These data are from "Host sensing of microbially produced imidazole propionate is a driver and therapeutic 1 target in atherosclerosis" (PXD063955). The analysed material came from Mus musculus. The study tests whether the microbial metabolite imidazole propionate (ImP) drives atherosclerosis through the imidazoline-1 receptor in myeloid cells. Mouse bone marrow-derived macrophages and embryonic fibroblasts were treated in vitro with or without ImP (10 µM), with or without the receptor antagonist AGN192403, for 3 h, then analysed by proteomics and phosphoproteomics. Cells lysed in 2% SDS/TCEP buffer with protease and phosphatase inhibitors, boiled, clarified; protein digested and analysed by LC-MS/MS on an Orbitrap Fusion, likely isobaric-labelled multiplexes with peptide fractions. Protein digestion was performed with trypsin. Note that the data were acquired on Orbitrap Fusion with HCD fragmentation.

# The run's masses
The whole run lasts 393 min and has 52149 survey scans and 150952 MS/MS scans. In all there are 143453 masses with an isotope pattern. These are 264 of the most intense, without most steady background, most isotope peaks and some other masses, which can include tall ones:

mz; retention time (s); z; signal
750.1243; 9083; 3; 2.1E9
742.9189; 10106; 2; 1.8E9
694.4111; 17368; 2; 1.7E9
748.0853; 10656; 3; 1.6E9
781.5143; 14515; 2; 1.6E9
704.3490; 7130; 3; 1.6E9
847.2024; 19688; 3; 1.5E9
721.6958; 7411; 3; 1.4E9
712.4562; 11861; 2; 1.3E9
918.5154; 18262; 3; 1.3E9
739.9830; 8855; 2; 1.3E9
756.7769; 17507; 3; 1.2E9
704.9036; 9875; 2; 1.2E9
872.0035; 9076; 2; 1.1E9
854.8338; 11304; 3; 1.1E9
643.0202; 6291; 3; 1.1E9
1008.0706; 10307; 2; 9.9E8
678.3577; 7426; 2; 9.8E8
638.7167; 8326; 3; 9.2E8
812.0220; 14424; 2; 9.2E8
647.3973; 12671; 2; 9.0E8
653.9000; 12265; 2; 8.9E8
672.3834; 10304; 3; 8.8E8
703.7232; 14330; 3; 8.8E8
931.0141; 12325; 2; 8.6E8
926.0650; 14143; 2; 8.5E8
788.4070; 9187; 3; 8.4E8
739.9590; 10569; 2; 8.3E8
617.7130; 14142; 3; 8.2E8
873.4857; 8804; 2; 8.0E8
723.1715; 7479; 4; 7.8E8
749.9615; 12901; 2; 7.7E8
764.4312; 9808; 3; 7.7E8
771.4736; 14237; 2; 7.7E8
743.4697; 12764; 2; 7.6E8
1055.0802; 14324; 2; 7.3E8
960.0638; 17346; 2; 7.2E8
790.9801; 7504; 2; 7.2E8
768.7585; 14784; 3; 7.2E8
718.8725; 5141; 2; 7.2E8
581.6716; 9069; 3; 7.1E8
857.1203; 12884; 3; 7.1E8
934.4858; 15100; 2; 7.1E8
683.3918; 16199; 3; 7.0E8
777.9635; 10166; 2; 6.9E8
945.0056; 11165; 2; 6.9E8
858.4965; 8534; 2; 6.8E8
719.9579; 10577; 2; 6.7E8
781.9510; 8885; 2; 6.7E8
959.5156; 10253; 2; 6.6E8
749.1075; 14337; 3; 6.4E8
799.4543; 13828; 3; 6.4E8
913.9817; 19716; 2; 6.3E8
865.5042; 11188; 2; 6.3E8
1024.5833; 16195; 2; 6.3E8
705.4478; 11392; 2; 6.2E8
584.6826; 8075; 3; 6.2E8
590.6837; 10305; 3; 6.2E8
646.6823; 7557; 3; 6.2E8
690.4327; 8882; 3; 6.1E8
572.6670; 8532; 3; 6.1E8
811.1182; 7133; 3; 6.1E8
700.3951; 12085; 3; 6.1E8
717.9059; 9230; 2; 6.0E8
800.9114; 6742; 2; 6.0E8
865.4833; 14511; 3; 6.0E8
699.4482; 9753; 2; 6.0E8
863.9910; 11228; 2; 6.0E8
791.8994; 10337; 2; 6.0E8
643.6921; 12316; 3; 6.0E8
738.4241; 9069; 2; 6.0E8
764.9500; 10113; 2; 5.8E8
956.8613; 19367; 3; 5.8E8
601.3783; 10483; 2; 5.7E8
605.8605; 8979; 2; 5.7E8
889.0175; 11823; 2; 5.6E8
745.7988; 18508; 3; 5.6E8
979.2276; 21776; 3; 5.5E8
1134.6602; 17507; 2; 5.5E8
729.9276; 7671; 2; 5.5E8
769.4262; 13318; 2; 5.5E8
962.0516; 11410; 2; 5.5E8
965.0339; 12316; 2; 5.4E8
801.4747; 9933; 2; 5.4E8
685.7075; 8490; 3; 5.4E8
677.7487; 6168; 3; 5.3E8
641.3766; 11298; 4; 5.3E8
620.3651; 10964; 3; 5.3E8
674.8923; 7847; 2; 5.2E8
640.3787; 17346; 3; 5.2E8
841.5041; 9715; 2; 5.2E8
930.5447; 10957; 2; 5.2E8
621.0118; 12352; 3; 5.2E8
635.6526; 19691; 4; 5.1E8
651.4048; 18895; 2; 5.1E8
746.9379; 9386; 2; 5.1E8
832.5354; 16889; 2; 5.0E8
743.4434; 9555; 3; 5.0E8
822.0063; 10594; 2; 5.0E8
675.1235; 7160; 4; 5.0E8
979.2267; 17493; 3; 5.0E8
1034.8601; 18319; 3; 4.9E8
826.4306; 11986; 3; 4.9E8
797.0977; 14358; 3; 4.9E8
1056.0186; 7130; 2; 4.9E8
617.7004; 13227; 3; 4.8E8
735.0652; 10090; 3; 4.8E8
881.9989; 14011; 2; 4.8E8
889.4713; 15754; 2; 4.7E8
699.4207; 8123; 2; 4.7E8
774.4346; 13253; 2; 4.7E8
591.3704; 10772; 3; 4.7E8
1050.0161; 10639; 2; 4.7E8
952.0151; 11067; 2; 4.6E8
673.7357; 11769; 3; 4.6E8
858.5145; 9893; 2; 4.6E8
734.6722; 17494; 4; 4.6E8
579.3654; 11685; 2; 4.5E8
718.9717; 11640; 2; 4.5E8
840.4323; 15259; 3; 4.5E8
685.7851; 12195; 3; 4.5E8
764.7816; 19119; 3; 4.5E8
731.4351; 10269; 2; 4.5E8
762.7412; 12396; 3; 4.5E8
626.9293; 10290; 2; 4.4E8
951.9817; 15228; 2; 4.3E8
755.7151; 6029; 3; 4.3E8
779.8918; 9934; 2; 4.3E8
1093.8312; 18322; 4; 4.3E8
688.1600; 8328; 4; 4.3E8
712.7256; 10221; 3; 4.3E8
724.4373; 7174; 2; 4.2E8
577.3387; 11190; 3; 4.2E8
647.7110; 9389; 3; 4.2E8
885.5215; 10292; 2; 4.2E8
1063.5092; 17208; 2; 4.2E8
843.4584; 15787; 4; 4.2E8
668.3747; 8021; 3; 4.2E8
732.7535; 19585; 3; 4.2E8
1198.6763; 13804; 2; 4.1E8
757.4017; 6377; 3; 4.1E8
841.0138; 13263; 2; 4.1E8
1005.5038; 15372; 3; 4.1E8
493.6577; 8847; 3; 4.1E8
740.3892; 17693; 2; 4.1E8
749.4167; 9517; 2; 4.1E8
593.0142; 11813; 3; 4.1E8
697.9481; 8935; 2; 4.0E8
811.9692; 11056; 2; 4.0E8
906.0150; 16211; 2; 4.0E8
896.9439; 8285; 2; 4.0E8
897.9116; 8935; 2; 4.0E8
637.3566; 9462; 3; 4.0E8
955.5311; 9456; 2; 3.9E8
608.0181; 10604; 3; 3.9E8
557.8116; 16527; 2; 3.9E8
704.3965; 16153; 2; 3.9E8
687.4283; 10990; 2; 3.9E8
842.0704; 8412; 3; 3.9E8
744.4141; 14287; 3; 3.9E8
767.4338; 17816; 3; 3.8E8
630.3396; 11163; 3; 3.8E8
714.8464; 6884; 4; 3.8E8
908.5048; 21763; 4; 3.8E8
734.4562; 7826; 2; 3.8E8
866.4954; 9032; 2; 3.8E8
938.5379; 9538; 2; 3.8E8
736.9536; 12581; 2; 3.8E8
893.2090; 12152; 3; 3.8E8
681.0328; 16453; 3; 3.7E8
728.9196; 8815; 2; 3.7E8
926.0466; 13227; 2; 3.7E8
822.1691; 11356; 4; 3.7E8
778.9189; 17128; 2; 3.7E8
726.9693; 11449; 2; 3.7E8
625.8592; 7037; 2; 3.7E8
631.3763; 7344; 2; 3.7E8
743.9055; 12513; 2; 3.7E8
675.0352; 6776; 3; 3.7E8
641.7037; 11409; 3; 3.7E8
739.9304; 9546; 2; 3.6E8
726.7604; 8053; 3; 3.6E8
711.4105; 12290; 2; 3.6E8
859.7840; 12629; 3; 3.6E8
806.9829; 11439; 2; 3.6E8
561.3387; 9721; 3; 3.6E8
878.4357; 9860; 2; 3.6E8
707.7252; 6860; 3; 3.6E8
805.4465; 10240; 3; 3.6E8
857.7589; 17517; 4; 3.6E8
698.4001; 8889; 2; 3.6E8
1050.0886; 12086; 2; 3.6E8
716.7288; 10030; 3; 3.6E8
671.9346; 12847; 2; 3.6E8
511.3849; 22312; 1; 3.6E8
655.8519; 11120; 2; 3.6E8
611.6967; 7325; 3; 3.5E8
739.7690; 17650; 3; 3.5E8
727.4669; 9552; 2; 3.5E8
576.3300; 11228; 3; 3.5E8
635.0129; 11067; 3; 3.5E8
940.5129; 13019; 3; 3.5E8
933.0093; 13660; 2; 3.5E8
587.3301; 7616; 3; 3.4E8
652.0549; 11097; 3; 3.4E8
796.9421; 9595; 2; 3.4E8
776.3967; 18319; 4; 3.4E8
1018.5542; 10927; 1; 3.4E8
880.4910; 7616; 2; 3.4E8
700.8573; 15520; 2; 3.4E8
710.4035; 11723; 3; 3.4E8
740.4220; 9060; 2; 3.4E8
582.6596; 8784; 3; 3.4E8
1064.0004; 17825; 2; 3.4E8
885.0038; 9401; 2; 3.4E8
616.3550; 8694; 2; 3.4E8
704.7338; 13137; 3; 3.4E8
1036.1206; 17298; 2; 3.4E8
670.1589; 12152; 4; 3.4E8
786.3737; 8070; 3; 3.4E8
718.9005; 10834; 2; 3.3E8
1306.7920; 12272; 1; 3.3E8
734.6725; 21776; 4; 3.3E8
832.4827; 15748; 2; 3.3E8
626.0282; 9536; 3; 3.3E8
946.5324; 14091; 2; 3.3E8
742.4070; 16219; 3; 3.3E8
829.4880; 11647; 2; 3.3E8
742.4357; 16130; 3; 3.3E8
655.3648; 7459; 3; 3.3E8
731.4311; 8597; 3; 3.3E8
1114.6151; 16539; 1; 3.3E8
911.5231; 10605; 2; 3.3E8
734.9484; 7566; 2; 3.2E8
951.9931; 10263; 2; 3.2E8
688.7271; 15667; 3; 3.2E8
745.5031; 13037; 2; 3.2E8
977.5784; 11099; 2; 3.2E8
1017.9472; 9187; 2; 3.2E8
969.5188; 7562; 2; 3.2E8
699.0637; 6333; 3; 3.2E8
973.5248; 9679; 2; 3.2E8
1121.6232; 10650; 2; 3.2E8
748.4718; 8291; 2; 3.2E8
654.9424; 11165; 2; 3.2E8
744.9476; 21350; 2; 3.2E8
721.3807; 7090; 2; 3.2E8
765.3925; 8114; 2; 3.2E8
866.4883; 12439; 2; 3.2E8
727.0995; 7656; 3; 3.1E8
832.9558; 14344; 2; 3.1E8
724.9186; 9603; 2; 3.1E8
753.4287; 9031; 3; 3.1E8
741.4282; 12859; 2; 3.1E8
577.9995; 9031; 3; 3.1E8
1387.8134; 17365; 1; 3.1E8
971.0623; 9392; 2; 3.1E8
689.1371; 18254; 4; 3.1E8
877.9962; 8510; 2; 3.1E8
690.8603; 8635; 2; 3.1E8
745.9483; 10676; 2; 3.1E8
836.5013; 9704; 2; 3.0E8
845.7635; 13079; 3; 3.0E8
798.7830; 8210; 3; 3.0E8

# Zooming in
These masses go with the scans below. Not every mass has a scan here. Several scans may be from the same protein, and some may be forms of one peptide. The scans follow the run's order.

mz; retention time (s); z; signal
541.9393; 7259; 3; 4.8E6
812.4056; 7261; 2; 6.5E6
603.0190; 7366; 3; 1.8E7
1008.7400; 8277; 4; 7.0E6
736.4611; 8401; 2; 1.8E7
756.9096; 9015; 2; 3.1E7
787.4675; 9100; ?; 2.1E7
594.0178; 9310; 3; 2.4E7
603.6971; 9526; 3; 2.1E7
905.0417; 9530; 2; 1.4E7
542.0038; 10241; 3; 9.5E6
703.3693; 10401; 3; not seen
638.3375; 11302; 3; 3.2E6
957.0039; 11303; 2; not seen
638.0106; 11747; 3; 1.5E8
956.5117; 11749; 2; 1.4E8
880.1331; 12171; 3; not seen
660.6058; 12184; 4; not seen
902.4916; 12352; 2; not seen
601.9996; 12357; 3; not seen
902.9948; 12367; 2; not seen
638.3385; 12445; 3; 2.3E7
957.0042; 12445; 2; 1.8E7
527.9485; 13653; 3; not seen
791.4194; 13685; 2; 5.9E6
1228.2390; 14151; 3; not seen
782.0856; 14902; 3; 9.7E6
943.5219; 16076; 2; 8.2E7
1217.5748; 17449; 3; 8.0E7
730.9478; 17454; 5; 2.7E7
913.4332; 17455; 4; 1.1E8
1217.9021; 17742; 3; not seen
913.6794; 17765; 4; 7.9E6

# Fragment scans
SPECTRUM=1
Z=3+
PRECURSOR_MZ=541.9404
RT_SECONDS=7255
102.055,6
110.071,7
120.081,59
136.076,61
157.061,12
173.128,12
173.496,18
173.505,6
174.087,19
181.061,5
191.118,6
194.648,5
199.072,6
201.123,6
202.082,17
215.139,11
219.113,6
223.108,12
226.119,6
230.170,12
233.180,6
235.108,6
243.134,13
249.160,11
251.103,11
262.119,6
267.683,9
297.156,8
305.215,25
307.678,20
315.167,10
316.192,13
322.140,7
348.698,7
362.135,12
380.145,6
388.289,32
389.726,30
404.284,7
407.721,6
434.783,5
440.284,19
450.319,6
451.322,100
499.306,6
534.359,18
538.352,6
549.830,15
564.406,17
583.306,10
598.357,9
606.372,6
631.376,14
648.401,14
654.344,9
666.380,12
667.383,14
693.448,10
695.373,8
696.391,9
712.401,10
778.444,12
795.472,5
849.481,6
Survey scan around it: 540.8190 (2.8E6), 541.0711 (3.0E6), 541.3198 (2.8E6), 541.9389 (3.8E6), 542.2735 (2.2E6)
ID: NSLESYAFNM(+15.99)K(+304.21) [99%]
From: Heat shock cognate 71 kDa protein (Hspa8, P63017)
Annotation: 451.322 is y1+, 598.357 is y2+, 712.401 is y3+, 202.082 is b2+, 315.167 is b3+, 534.359 is y2-CH4SO+, 648.401 is y3-CH4SO+, 695.373 is y3-NH3+, 795.472 is y4-CH4SO+, 297.156 is b3-H2O+, 174.087 is a2+, 322.140 is internal SYA, 362.135 is internal ESY-H2O, 380.145 is internal ESY, 102.055 is imm. E, 120.081 is imm. F, 136.076 is imm. Y, 305.215 is cleaved tag

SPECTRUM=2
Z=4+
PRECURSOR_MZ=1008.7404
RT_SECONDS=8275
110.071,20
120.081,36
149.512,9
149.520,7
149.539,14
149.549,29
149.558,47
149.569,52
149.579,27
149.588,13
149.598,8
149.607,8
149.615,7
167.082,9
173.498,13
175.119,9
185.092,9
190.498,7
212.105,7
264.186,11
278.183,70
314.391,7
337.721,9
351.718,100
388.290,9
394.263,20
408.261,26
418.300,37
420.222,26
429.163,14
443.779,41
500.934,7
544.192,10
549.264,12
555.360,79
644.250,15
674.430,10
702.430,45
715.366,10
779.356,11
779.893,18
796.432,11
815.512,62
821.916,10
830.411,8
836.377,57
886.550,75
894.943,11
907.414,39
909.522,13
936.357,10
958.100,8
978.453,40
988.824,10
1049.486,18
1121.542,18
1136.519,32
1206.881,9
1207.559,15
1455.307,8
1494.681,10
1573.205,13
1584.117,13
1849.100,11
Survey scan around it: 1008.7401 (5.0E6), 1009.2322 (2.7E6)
ID: (+304.21)-LHFLAPSEDDETEEK(+304.21)GEGETASAAAGTEEGTSR isolated at M+2 [99%]
From: Prolyl 3-hydroxylase OGFOD1 (Ogfod1, Q3U0K8)
Annotation: 175.119 is y1+, 420.222 is y4+, 549.264 is y5+, 779.356 is y7+, 836.377 is y8+, 907.414 is y9+, 978.453 is y10+, 1049.486 is y11+, 1136.519 is y12+, 1207.559 is y13+, 1494.681 is y16+, 1121.542 is y20++, 418.300 is b1+, 555.360 is b2+, 278.183 is b2++, 702.430 is b3+, 351.718 is b3++, 815.512 is b4+, 408.261 is b4++, 886.550 is b5+, 443.779 is b5++, 715.366 is b10++, 779.893 is b11++, 830.411 is b12++, 894.943 is b13++, 674.430 is a3+, 167.082 is internal PS-H2O, 185.092 is internal PS, 429.163 is internal PSED, 544.192 is internal PSEDD, 110.071 is imm. H, 120.081 is imm. F

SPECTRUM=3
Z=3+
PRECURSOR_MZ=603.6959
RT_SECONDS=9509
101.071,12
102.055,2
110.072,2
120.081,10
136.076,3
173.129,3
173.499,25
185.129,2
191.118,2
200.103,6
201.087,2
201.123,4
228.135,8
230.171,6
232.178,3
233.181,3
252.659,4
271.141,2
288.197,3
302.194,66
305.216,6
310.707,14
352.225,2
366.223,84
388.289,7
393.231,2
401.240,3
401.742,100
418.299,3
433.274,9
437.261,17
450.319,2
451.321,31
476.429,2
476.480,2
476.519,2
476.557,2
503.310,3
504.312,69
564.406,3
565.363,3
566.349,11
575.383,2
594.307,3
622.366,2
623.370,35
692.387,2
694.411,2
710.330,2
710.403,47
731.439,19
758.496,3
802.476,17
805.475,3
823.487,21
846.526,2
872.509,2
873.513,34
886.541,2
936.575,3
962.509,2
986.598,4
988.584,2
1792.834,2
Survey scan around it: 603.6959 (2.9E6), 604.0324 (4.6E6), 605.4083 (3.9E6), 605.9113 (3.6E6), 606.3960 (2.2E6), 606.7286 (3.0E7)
ID: (+304.21)-GAAVQAAILSGDK(+304.21) [99%]
From: Heat shock cognate 71 kDa protein (Hspa8, P63017)
Annotation: 451.321 is y1+, 566.349 is y2+, 623.370 is y3+, 710.403 is y4+, 823.487 is y5+, 936.575 is y6+, 433.274 is b2+, 504.312 is b3+, 731.439 is b5+, 802.476 is b6+, 873.513 is b7+, 986.598 is b8+, 692.387 is y4-H2O+, 805.475 is y5-H2O+, 173.129 is internal LS-CO, 185.129 is internal AI, 200.103 is internal QA, 201.123 is internal LS, 228.135 is internal VQ, 271.141 is internal QAA, 101.071 is imm. Q, 305.216 is cleaved tag

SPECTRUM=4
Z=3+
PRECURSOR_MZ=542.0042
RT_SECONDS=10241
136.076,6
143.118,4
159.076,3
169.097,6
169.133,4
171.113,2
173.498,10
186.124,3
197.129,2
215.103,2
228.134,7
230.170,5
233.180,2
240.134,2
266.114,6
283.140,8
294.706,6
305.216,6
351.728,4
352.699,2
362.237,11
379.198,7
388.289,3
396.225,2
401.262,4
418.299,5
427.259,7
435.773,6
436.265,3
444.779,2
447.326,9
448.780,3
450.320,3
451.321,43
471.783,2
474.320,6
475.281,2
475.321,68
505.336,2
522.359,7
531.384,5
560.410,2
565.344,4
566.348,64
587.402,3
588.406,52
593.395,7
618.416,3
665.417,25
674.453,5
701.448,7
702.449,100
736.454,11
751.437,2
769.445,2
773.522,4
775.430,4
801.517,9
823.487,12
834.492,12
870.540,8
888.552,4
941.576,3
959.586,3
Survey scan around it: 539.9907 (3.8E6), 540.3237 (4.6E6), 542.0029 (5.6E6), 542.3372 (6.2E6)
ID: (+304.21)-GILNVSAVDK(+304.21) [99%]
From: Heat shock cognate 71 kDa protein (Hspa8, P63017)
Annotation: 451.321 is y1+, 566.348 is y2+, 665.417 is y3+, 736.454 is y4+, 823.487 is y5+, 362.237 is b1+, 475.321 is b2+, 588.406 is b3+, 702.449 is b4+, 801.517 is b5+, 888.552 is b6+, 959.586 is b7+, 870.540 is b6-H2O+, 941.576 is b7-H2O+, 447.326 is a2+, 560.410 is a3+, 674.453 is a4+, 773.522 is a5+, 143.118 is internal AV-CO, 159.076 is internal SA, 171.113 is internal AV, 215.103 is internal VD, 228.134 is internal LN, 305.216 is cleaved tag

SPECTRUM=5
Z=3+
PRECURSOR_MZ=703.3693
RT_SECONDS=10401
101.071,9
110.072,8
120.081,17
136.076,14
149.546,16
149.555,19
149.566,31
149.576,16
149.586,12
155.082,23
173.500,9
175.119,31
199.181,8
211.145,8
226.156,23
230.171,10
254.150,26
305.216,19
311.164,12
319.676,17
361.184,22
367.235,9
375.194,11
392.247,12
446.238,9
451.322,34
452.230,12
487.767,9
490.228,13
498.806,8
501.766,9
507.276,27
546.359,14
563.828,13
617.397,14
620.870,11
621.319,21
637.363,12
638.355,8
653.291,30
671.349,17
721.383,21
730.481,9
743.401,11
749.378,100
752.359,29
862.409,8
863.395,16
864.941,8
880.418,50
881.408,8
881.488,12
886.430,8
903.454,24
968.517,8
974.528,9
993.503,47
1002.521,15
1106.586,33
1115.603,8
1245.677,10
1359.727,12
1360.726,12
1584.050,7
ID: (+304.21)-SDNQPGVLIQVYEGER [99%]
From: Heat shock cognate 71 kDa protein (Hspa8, P63017) (or a close relative)
Annotation: 175.119 is y1+, 361.184 is y3+, 490.228 is y4+, 653.291 is y5+, 752.359 is y6+, 880.418 is y7+, 993.503 is y8+, 1106.586 is y9+, 1359.727 is y12+, 392.247 is b1+, 507.276 is b2+, 621.319 is b3+, 749.378 is b4+, 903.454 is b6+, 1002.521 is b7+, 1115.603 is b8+, 862.409 is y7-H2O+, 863.395 is y7-NH3+, 886.430 is b6-NH3+, 721.383 is a4+, 974.528 is a7+, 155.082 is internal PG, 254.150 is internal PGV, 367.235 is internal PGVL, 101.071 is imm. Q, 136.076 is imm. Y, 305.216 is cleaved tag, 1360.726 is y12+ isotope

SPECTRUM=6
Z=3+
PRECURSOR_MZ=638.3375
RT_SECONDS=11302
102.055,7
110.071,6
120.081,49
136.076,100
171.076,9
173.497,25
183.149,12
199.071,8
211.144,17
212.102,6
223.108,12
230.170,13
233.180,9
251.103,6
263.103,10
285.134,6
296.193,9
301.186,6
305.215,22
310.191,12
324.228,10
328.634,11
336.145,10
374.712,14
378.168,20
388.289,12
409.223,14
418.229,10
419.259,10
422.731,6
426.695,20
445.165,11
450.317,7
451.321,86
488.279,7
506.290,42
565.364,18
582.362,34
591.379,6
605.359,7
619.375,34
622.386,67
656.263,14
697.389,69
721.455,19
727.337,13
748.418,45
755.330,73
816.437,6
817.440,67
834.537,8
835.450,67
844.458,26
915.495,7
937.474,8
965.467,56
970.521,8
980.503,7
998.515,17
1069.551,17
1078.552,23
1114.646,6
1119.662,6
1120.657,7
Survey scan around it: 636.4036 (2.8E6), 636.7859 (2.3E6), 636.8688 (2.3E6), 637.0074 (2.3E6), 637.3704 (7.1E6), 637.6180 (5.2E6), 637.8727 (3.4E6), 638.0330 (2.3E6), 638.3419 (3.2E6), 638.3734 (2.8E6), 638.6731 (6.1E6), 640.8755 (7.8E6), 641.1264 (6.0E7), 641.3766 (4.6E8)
ID: (+304.21)-NSLESYAFN(+0.98)MK(+304.21) [99%]
From: Heat shock cognate 71 kDa protein (Hspa8, P63017)
Annotation: 451.321 is y1+, 582.362 is y2+, 697.389 is y3+, 844.458 is y4+, 422.731 is y4++, 915.495 is y5+, 1078.552 is y6+, 419.259 is b1+, 506.290 is b2+, 619.375 is b3+, 748.418 is b4+, 835.450 is b5+, 998.515 is b6+, 1069.551 is b7+, 488.279 is b2-H2O+, 817.440 is b5-H2O+, 980.503 is b6-H2O+, 591.379 is a3+, 970.521 is a6+, 223.108 is internal SY-CO, 251.103 is internal SY, 263.103 is internal FN(+0.98), 102.055 is imm. E, 120.081 is imm. F, 136.076 is imm. Y, 305.215 is cleaved tag

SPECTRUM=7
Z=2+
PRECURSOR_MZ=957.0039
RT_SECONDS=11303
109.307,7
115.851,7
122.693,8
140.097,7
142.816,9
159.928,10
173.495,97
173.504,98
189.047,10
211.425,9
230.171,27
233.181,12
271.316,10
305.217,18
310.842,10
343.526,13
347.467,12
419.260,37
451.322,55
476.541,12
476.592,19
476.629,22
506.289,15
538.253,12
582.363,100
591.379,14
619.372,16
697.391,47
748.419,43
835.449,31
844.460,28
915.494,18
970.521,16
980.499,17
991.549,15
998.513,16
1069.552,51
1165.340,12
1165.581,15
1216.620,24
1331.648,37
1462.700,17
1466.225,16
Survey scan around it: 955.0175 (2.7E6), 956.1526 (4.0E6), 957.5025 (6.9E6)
The same neutral mass as scan 6, in a different charge state and at about the same time. The peaks in common include scan 6's b5+, b6+, b7+, y1+, y2+, y3+, y4+ and y5+.
ID: (+304.21)-NSLESYAFN(+0.98)MK(+304.21) [99%]
From: Heat shock cognate 71 kDa protein (Hspa8, P63017)
Annotation: 451.322 is y1+, 582.363 is y2+, 697.391 is y3+, 844.460 is y4+, 915.494 is y5+, 1165.581 is y7+, 419.260 is b1+, 506.289 is b2+, 619.372 is b3+, 748.419 is b4+, 835.449 is b5+, 998.513 is b6+, 1069.552 is b7+, 1216.620 is b8+, 1331.648 is b9+, 1462.700 is b10+, 980.499 is b6-H2O+, 591.379 is a3+, 970.521 is a6+, 305.217 is cleaved tag

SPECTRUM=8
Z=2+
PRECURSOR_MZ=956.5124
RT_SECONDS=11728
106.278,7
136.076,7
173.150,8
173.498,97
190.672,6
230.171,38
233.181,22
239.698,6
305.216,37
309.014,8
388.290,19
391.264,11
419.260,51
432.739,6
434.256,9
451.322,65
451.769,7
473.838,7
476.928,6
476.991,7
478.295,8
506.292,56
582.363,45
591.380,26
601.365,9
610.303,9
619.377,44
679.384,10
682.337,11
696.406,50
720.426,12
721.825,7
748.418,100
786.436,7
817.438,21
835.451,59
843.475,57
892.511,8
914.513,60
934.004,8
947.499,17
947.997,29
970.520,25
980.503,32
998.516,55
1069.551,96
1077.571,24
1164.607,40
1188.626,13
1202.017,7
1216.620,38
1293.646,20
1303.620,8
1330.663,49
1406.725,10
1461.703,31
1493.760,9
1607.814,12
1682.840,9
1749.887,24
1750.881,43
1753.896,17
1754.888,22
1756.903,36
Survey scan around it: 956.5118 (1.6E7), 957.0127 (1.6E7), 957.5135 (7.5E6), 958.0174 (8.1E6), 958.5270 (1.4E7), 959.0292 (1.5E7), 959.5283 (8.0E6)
Against scan 6, this peptide measures about 0.98 Da lighter. The peaks in common include scan 6's b2+, b3+, b4+, b5+, b6+, b7+, y1+ and y2+. Moved by the same mass: scan 6's y3+ to 696.406, y4+ to 843.475, y5+ to 914.513, y6+ to 1077.571.
ID: (+304.21)-NSLESYAFNMK(+304.21) [99%]
From: Heat shock cognate 71 kDa protein (Hspa8, P63017)
Annotation: 451.322 is y1+, 582.363 is y2+, 696.406 is y3+, 843.475 is y4+, 914.513 is y5+, 1077.571 is y6+, 1164.607 is y7+, 1293.646 is y8+, 1406.725 is y9+, 1493.760 is y10+, 419.260 is b1+, 506.292 is b2+, 619.377 is b3+, 748.418 is b4+, 835.451 is b5+, 998.516 is b6+, 1069.551 is b7+, 1216.620 is b8+, 1330.663 is b9+, 1461.703 is b10+, 679.384 is y3-NH3+, 601.365 is b3-H2O+, 817.438 is b5-H2O+, 980.503 is b6-H2O+, 391.264 is a1+, 478.295 is a2+, 591.380 is a3+, 720.426 is a4+, 970.520 is a6+, 1188.626 is a8+, 947.499 is p-H2O++, 947.997 is p-NH3++, 136.076 is imm. Y, 305.216 is cleaved tag

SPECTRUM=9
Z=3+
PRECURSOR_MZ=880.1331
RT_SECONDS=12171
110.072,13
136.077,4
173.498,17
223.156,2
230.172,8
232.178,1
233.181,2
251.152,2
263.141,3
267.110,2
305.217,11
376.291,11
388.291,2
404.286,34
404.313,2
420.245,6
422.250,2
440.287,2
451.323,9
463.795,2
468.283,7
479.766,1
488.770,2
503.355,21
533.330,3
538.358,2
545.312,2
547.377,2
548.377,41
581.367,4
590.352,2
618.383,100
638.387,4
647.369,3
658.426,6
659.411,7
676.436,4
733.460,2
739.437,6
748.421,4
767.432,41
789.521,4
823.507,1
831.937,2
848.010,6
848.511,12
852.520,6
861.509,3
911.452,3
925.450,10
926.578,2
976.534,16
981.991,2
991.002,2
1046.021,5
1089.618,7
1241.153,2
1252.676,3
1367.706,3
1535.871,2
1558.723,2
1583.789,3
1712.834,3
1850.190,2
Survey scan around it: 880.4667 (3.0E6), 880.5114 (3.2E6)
ID: (+304.21)-DLGGTLDLYDTDEHLQPK(+304.21) [99%]
From: Prolyl 3-hydroxylase OGFOD1 (Ogfod1, Q3U0K8)
Annotation: 451.323 is y1+, 548.377 is y2+, 676.436 is y3+, 789.521 is y4+, 926.578 is y5+, 463.795 is y5++, 831.937 is y11++, 420.245 is b1+, 533.330 is b2+, 590.352 is b3+, 647.369 is b4+, 748.421 is b5+, 861.509 is b6+, 976.534 is b7+, 1089.618 is b8+, 1252.676 is b9+, 1367.706 is b10+, 1583.789 is b12+, 1712.834 is b13+, 925.450 is b14++, 981.991 is b15++, 1046.021 is b16++, 658.426 is y3-H2O+, 659.411 is y3-NH3+, 110.072 is imm. H, 136.077 is imm. Y, 305.217 is cleaved tag

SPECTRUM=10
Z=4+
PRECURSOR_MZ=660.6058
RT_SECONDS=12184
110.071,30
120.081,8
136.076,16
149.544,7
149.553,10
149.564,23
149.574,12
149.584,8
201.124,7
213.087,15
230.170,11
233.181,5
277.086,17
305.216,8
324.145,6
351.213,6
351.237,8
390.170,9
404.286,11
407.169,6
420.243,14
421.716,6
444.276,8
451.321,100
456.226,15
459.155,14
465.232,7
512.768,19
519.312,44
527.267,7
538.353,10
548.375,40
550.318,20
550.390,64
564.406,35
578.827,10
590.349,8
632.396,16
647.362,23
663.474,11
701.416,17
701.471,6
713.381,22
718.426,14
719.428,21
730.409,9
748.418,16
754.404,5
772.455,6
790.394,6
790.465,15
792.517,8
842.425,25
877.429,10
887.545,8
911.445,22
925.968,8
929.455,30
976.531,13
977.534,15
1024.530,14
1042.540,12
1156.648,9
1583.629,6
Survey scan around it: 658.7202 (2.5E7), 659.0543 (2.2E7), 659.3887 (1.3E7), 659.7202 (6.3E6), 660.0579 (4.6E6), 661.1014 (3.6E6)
ID: (+304.21)-DLGGTLDLYDTDEHLQPK(+304.21) isolated at M+1 [90%]
From: Prolyl 3-hydroxylase OGFOD1 (Ogfod1, Q3U0K8)
Annotation: 451.321 is y1+, 548.375 is y2+, 420.243 is b1+, 590.349 is b3+, 748.418 is b5+, 976.531 is b7+, 519.312 is y6-H2O++, 730.409 is b5-H2O+, 110.071 is imm. H, 136.076 is imm. Y, 305.216 is cleaved tag, 977.534 is b7+ isotope

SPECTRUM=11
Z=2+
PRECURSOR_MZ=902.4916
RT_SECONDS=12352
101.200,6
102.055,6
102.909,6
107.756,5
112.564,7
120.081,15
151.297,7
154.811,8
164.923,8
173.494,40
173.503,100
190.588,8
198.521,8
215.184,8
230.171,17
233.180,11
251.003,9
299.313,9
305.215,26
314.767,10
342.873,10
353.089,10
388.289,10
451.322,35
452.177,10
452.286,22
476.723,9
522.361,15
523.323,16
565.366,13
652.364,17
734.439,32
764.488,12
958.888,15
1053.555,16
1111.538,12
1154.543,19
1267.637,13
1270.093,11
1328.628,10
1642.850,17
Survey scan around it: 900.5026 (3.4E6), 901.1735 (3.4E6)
ID: (+304.21)-FAEVC(+57.02)EALEK(+304.21) [99%]
From: Prolyl 3-hydroxylase OGFOD1 (Ogfod1, Q3U0K8)
Annotation: 451.322 is y1+, 764.488 is y4+, 1053.555 is y6+, 452.286 is b1+, 523.323 is b2+, 652.364 is b3+, 1111.538 is b7+, 102.055 is imm. E, 120.081 is imm. F, 305.215 is cleaved tag

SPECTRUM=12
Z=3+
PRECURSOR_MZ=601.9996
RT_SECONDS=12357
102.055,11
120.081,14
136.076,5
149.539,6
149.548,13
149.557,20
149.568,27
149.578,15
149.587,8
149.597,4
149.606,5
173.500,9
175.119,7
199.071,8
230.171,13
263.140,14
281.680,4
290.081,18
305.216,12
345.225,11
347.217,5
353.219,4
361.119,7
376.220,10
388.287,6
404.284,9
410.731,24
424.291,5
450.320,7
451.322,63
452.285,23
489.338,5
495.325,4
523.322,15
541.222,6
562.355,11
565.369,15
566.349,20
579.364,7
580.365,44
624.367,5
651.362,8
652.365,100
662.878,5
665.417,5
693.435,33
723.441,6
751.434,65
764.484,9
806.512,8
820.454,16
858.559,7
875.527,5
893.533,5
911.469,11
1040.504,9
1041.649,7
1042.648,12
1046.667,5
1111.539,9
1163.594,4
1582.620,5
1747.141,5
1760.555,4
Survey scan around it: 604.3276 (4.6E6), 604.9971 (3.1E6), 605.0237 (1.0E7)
Same neutral mass as scan 11, at another charge and at about the same time. Recurring here: that scan's b1+, b2+, b3+, b7+, y1+ and y4+.
ID: (+304.21)-FAEVC(+57.02)EALEK(+304.21) [99%]
From: Prolyl 3-hydroxylase OGFOD1 (Ogfod1, Q3U0K8)
Annotation: 451.322 is y1+, 580.365 is y2+, 764.484 is y4+, 893.533 is y5+, 452.285 is b1+, 523.322 is b2+, 652.365 is b3+, 751.434 is b4+, 911.469 is b5+, 1040.504 is b6+, 1111.539 is b7+, 562.355 is y2-H2O+, 281.680 is y2-H2O++, 875.527 is y5-H2O+, 424.291 is a1+, 495.325 is a2+, 624.367 is a3+, 723.441 is a4+, 290.081 is internal C(+57.02)E, 361.119 is internal C(+57.02)EA, 102.055 is imm. E, 120.081 is imm. F, 305.216 is cleaved tag

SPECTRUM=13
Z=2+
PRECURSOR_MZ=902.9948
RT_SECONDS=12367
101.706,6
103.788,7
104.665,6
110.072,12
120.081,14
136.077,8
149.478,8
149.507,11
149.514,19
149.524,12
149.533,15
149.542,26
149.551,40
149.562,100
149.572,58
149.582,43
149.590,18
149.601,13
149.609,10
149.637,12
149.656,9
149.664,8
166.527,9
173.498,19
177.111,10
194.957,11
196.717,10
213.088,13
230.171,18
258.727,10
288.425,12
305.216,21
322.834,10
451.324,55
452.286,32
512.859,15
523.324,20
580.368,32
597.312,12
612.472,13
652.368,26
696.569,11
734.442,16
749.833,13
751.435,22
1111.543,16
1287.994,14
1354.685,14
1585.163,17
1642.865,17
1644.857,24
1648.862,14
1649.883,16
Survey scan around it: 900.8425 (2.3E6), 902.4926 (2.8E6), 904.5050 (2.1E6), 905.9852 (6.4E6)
ID: (+304.21)-FAEVC(+57.02)EALEK(+304.21) isolated at M+1 [99%]
From: Prolyl 3-hydroxylase OGFOD1 (Ogfod1, Q3U0K8)
Annotation: 451.324 is y1+, 580.368 is y2+, 452.286 is b1+, 523.324 is b2+, 652.368 is b3+, 751.435 is b4+, 1111.543 is b7+, 120.081 is imm. F, 305.216 is cleaved tag

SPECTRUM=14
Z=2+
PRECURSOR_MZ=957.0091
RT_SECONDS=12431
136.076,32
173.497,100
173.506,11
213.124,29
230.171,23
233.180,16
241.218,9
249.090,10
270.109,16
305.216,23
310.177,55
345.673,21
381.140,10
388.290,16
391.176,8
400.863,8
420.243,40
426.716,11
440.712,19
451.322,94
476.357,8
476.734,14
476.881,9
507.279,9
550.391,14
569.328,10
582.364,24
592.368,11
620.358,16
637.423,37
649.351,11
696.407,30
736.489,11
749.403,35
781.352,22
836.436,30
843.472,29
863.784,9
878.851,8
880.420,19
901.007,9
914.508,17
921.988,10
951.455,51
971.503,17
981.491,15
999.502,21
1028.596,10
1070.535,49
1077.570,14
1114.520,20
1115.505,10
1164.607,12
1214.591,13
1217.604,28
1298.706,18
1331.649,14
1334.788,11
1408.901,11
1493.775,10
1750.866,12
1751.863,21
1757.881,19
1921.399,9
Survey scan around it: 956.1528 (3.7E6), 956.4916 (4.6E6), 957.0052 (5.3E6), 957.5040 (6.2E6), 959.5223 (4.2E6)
The same precursor as scan 7, but 19 min later. A modification may sit on another residue here, which would move the fragments between the two sites. The peaks in common include that scan's b9+, y1+ and y2+.
ID: (+304.21)-N(+0.98)SLESYAFNMK(+304.21) [99%]
From: Heat shock cognate 71 kDa protein (Hspa8, P63017)
Annotation: 451.322 is y1+, 582.364 is y2+, 696.407 is y3+, 843.472 is y4+, 914.508 is y5+, 1077.570 is y6+, 1164.607 is y7+, 1493.775 is y10+, 420.243 is b1+, 507.279 is b2+, 620.358 is b3+, 749.403 is b4+, 836.436 is b5+, 999.502 is b6+, 1070.535 is b7+, 1217.604 is b8+, 1331.649 is b9+, 981.491 is b6-H2O+, 592.368 is a3+, 971.503 is a6+, 136.076 is imm. Y, 305.216 is cleaved tag

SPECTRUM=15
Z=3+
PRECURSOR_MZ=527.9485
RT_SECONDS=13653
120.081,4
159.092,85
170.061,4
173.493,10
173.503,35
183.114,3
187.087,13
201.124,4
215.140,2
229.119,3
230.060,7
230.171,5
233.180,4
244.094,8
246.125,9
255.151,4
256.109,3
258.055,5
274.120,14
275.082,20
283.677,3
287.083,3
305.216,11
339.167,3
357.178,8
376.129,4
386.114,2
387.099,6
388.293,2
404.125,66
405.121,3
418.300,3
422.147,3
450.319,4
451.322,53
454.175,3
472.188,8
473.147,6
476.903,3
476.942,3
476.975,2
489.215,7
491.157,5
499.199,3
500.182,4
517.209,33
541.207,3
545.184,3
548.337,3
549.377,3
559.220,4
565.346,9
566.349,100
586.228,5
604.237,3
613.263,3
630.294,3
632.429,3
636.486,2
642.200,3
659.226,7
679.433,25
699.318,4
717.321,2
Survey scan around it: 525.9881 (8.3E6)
ID: C(+57.02)NEIISWLDK(+304.21) [99%]
From: Heat shock cognate 71 kDa protein (Hspa8, P63017)
Annotation: 451.322 is y1+, 566.349 is y2+, 283.677 is y2++, 679.433 is y3+, 275.082 is b2+, 404.125 is b3+, 517.209 is b4+, 630.294 is b5+, 717.321 is b6+, 548.337 is y2-H2O+, 258.055 is b2-NH3+, 386.114 is b3-H2O+, 387.099 is b3-NH3+, 499.199 is b4-H2O+, 500.182 is b4-NH3+, 613.263 is b5-NH3+, 699.318 is b6-H2O+, 376.129 is a3+, 489.215 is a4+, 183.114 is internal IS-H2O, 201.124 is internal IS, 229.119 is internal LD, 244.094 is internal NE, 246.125 is internal SW-CO, 256.109 is internal SW-H2O, 274.120 is internal SW, 339.167 is internal NEI-H2O, 357.178 is internal NEI, 159.092 is imm. W, 305.216 is cleaved tag

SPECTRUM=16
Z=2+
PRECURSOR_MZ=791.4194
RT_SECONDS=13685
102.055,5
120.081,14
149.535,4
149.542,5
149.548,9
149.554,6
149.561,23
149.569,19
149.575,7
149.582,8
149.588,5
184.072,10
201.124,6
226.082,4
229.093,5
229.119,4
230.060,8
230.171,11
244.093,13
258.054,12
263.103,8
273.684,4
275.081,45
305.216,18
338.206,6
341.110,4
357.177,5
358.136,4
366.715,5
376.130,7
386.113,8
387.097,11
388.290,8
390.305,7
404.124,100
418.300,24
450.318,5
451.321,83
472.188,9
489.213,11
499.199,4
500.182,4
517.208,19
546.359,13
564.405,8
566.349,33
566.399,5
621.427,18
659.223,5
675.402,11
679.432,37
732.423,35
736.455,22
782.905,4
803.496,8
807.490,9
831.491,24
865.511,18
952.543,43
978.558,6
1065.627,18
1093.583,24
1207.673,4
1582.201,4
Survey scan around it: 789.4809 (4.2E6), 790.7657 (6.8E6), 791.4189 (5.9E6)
The same neutral mass as scan 15, at another charge. Recurring here: scan 15's b2+, b3+, b4+, y1+, y2+ and y3+.
ID: C(+57.02)NEIISWLDK(+304.21) [99%]
From: Heat shock cognate 71 kDa protein (Hspa8, P63017)
Annotation: 451.321 is y1+, 566.349 is y2+, 679.432 is y3+, 865.511 is y4+, 952.543 is y5+, 1065.627 is y6+, 275.081 is b2+, 404.124 is b3+, 517.208 is b4+, 258.054 is b2-NH3+, 386.113 is b3-H2O+, 387.097 is b3-NH3+, 499.199 is b4-H2O+, 500.182 is b4-NH3+, 376.130 is a3+, 489.213 is a4+, 782.905 is p-NH3++, 201.124 is internal IS, 226.082 is internal NE-H2O, 229.119 is internal LD, 244.093 is internal NE, 357.177 is internal NEI, 102.055 is imm. E, 305.216 is cleaved tag

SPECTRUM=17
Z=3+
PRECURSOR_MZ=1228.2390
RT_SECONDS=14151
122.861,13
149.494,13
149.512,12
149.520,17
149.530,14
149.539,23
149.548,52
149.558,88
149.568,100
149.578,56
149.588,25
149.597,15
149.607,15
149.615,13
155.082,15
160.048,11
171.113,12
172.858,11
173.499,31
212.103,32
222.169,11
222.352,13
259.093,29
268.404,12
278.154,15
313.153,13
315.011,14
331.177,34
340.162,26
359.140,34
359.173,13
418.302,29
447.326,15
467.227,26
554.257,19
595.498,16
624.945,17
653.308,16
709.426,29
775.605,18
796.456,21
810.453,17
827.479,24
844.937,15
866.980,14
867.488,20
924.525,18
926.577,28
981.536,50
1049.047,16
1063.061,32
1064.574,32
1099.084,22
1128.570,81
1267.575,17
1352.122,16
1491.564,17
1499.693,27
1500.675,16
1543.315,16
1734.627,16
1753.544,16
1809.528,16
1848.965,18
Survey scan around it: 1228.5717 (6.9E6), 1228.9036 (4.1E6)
ID: (+304.21)-LYQSAGGM(+15.99)PGGM(+15.99)PGGFPGGGAPPSGGASSGPTIEEVD [60%]
From: Heat shock cognate 71 kDa protein (Hspa8, P63017), if the peptide is right
Annotation: 1499.693 is y16+, 418.302 is b1+, 709.426 is b3+, 796.456 is b4+, 867.488 is b5+, 924.525 is b6+, 981.536 is b7+, 1128.570 is b8+, 1064.574 is b8-CH4SO+

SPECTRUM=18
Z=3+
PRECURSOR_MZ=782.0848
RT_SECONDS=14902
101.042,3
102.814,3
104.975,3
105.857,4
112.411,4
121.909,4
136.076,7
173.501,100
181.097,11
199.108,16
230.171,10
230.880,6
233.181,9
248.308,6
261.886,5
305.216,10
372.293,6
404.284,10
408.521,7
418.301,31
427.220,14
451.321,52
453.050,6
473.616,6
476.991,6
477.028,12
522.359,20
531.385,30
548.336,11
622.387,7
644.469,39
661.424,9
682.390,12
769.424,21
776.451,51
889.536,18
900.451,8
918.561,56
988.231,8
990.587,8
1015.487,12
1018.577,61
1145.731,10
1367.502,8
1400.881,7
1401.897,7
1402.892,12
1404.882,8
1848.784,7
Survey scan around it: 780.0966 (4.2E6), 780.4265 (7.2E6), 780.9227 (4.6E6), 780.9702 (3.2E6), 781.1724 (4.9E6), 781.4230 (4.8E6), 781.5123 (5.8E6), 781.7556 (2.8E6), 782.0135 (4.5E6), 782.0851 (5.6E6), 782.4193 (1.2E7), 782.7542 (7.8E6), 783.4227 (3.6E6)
ID: (+304.21)-VSGIDLEPTIDMSC(+57.02)AK(+304.21) [99%]
From: Prolyl 3-hydroxylase OGFOD1 (Ogfod1, Q3U0K8)
Annotation: 451.321 is y1+, 522.359 is y2+, 682.390 is y3+, 769.424 is y4+, 1015.487 is y6+, 404.284 is b1+, 548.336 is b3+, 661.424 is b4+, 776.451 is b5+, 889.536 is b6+, 1018.577 is b7+, 990.587 is a7+, 427.220 is internal PTID, 305.216 is cleaved tag

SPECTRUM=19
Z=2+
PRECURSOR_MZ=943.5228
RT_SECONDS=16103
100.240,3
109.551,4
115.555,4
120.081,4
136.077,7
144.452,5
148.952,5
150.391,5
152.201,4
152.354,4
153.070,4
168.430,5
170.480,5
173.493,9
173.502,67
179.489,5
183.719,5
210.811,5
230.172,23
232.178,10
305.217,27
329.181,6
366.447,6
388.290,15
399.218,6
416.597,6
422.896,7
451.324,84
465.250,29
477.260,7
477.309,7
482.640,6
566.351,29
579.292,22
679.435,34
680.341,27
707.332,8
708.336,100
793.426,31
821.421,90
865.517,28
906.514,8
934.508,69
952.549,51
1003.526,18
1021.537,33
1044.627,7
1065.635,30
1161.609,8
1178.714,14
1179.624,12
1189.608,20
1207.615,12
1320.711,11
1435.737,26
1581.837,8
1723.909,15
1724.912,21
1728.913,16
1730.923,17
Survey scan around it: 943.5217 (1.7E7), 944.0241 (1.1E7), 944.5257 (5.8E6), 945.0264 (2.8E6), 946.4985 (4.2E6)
Against scan 16, the neutral mass is about 304.21 Da heavier. Recurring here: that scan's y1+, y2+, y3+, y4+, y5+ and y6+. Shifted by that mass: that scan's b2+ to 579.292, b3+ to 708.336, b4+ to 821.421.
ID: (+304.21)-C(+57.02)NEIISWLDK(+304.21) [99%]
From: Heat shock cognate 71 kDa protein (Hspa8, P63017)
Annotation: 451.324 is y1+, 566.351 is y2+, 679.435 is y3+, 865.517 is y4+, 952.549 is y5+, 1065.635 is y6+, 1178.714 is y7+, 465.250 is b1+, 579.292 is b2+, 708.336 is b3+, 821.421 is b4+, 934.508 is b5+, 1021.537 is b6+, 1207.615 is b7+, 1320.711 is b8+, 1435.737 is b9+, 1003.526 is b6-H2O+, 1189.608 is b7-H2O+, 680.341 is a3+, 793.426 is a4+, 906.514 is a5+, 1179.624 is a7+, 305.217 is cleaved tag

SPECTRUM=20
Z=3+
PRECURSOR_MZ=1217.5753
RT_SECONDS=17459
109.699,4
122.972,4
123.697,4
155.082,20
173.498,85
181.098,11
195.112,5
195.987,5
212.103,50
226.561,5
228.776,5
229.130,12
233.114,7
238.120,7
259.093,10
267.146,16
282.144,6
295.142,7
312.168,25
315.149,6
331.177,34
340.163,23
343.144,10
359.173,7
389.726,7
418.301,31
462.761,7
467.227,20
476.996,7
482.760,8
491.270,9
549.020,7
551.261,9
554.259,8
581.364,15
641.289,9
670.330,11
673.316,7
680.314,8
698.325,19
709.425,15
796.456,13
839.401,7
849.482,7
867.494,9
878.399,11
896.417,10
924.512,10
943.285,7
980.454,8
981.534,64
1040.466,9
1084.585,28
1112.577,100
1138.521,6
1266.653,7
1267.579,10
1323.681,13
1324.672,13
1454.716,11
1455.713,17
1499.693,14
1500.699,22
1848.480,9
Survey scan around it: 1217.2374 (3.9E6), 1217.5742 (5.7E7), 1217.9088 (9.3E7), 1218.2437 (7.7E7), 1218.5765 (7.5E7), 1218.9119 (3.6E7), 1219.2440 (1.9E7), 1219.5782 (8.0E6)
ID: (+304.21)-LYQSAGGMPGGMPGGFPGGGAPPSGGASSGPTIEEVD [90%]
From: Heat shock cognate 71 kDa protein (Hspa8, P63017)
Annotation: 233.114 is y2+, 1499.693 is y16+, 418.301 is b1+, 581.364 is b2+, 709.425 is b3+, 796.456 is b4+, 867.494 is b5+, 924.512 is b6+, 981.534 is b7+, 1112.577 is b8+, 1266.653 is b10+, 1323.681 is b11+, 1454.716 is b12+, 849.482 is b5-H2O+, 1084.585 is a8+, 212.103 is internal PGG, 282.144 is internal PPS, 340.163 is internal PGGGA, 343.144 is internal GGMP, 359.173 is internal PGGF, 467.227 is internal PPSGGA, 1455.713 is b12+ isotope, 1500.699 is y16+ isotope

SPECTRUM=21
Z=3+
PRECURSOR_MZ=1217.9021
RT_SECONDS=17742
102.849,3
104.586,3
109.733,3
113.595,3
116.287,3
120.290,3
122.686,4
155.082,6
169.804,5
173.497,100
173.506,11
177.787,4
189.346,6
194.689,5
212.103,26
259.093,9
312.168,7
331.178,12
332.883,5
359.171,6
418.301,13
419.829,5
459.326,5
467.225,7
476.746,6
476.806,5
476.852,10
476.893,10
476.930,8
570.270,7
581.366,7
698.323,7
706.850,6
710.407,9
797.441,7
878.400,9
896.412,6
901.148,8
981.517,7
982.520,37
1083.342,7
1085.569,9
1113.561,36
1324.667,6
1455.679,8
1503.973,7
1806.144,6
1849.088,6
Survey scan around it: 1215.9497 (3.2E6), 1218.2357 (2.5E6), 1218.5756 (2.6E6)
Against scan 20, this peptide measures about 0.98 Da heavier. Recurring here: scan 20's b1+ and b2+. Shifted by that mass: that scan's b3+ to 710.407, b4+ to 797.441, b7+ to 982.520, b8+ to 1113.561, b11+ to 1324.667.
ID: (+304.21)-LYQ(+0.98)SAGGMPGGMPGGFPGGGAPPSGGASSGPTIEEVD [60%]
From: Heat shock cognate 71 kDa protein (Hspa8, P63017), if the peptide is right
Annotation: 418.301 is b1+, 581.366 is b2+, 710.407 is b3+, 797.441 is b4+, 982.520 is b7+, 1113.561 is b8+, 1324.667 is b11+, 1085.569 is a8+, 212.103 is internal PGG, 359.171 is internal PGGF, 467.225 is internal PPSGGA

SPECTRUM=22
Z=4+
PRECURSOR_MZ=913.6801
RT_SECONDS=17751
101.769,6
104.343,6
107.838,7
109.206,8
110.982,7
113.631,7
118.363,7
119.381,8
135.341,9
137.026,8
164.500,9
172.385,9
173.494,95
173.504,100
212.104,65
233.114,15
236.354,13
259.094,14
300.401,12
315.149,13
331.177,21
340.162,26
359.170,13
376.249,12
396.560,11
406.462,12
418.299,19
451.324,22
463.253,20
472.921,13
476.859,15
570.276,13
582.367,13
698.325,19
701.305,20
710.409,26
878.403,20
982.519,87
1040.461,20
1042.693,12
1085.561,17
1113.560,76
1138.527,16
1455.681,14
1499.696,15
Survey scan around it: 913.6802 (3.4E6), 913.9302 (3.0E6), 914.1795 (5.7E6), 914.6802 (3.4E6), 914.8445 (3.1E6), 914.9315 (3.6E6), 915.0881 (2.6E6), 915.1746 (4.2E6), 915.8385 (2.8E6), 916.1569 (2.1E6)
Compared with scan 20, this peptide measures about 0.99 Da heavier. Recurring here: scan 20's b1+, y2+ and y16+. Moved by the same mass: scan 20's b3+ to 710.409, b7+ to 982.519, b8+ to 1113.560.
ID: (+304.21)-LYQ(+0.98)SAGGMPGGMPGGFPGGGAPPSGGASSGPTIEEVD [60%]
From: Heat shock cognate 71 kDa protein (Hspa8, P63017), if the peptide is right
Annotation: 233.114 is y2+, 1499.696 is y16+, 418.299 is b1+, 710.409 is b3+, 982.519 is b7+, 1113.560 is b8+, 1085.561 is a8+, 212.104 is internal PGG, 340.162 is internal PGGGA, 359.170 is internal PGGF, 570.276 is internal PTIEE

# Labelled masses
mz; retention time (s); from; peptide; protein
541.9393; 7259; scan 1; NSLESYAFNM(+15.99)K(+304.21); Hspa8
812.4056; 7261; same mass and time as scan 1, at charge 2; NSLESYAFNM(+15.99)K(+304.21); Hspa8
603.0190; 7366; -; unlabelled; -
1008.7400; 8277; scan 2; (+304.21)-LHFLAPSEDDETEEK(+304.21)GEGETASAAAGTEEGTSR isolated at M+2; Ogfod1
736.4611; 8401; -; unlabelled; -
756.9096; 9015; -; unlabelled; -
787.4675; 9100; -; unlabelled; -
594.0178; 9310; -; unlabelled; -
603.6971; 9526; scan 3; (+304.21)-GAAVQAAILSGDK(+304.21); Hspa8
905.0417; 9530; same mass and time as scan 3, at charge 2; (+304.21)-GAAVQAAILSGDK(+304.21); Hspa8
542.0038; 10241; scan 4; (+304.21)-GILNVSAVDK(+304.21); Hspa8
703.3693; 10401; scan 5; (+304.21)-SDNQPGVLIQVYEGER; Hspa8 (or a close relative)
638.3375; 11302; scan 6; (+304.21)-NSLESYAFN(+0.98)MK(+304.21); Hspa8
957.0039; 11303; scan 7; (+304.21)-NSLESYAFN(+0.98)MK(+304.21); Hspa8
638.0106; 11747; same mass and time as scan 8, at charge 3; (+304.21)-NSLESYAFNMK(+304.21); Hspa8
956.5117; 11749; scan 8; (+304.21)-NSLESYAFNMK(+304.21); Hspa8
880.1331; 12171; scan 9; (+304.21)-DLGGTLDLYDTDEHLQPK(+304.21); Ogfod1
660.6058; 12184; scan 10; (+304.21)-DLGGTLDLYDTDEHLQPK(+304.21) isolated at M+1; Ogfod1
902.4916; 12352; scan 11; (+304.21)-FAEVC(+57.02)EALEK(+304.21); Ogfod1
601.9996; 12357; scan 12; (+304.21)-FAEVC(+57.02)EALEK(+304.21); Ogfod1
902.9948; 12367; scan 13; (+304.21)-FAEVC(+57.02)EALEK(+304.21) isolated at M+1; Ogfod1
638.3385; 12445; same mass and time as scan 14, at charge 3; (+304.21)-N(+0.98)SLESYAFNMK(+304.21); Hspa8
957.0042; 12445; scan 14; (+304.21)-N(+0.98)SLESYAFNMK(+304.21); Hspa8
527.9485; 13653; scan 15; C(+57.02)NEIISWLDK(+304.21); Hspa8
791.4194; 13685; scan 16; C(+57.02)NEIISWLDK(+304.21); Hspa8
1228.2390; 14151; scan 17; (+304.21)-LYQSAGGM(+15.99)PGGM(+15.99)PGGFPGGGAPPSGGASSGPTIEEVD (uncertain); Hspa8, if the peptide is right
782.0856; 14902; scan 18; (+304.21)-VSGIDLEPTIDMSC(+57.02)AK(+304.21); Ogfod1
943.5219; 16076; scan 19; (+304.21)-C(+57.02)NEIISWLDK(+304.21); Hspa8
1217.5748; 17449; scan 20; (+304.21)-LYQSAGGMPGGMPGGFPGGGAPPSGGASSGPTIEEVD; Hspa8
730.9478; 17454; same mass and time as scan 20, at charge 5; (+304.21)-LYQSAGGMPGGMPGGFPGGGAPPSGGASSGPTIEEVD; Hspa8
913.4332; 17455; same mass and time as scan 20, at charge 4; (+304.21)-LYQSAGGMPGGMPGGFPGGGAPPSGGASSGPTIEEVD; Hspa8
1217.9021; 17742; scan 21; (+304.21)-LYQ(+0.98)SAGGMPGGMPGGFPGGGAPPSGGASSGPTIEEVD (uncertain); Hspa8, if the peptide is right
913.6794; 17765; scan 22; (+304.21)-LYQ(+0.98)SAGGMPGGMPGGFPGGGAPPSGGASSGPTIEEVD (uncertain); Hspa8, if the peptide is right

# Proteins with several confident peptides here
- Scans 1, 3, 4, 5, 6, 7, 8, 14, 15, 16, 19 and 20: 6 peptides of Heat shock cognate 71 kDa protein (Hspa8, P63017). These scans cover residues 372-384, 432-447, 484-493, 540-550, 574-583 and 610-646 of its 646 residues. 1 of the peptides could also come from a close relative. Scans 17, 21 and 22 may belong here too.
- Scans 2, 9, 10, 11, 12, 13 and 18: 4 peptides of Prolyl 3-hydroxylase OGFOD1 (Ogfod1, Q3U0K8). These scans cover residues 130-145, 177-194, 304-313 and 365-397 of its 545 residues.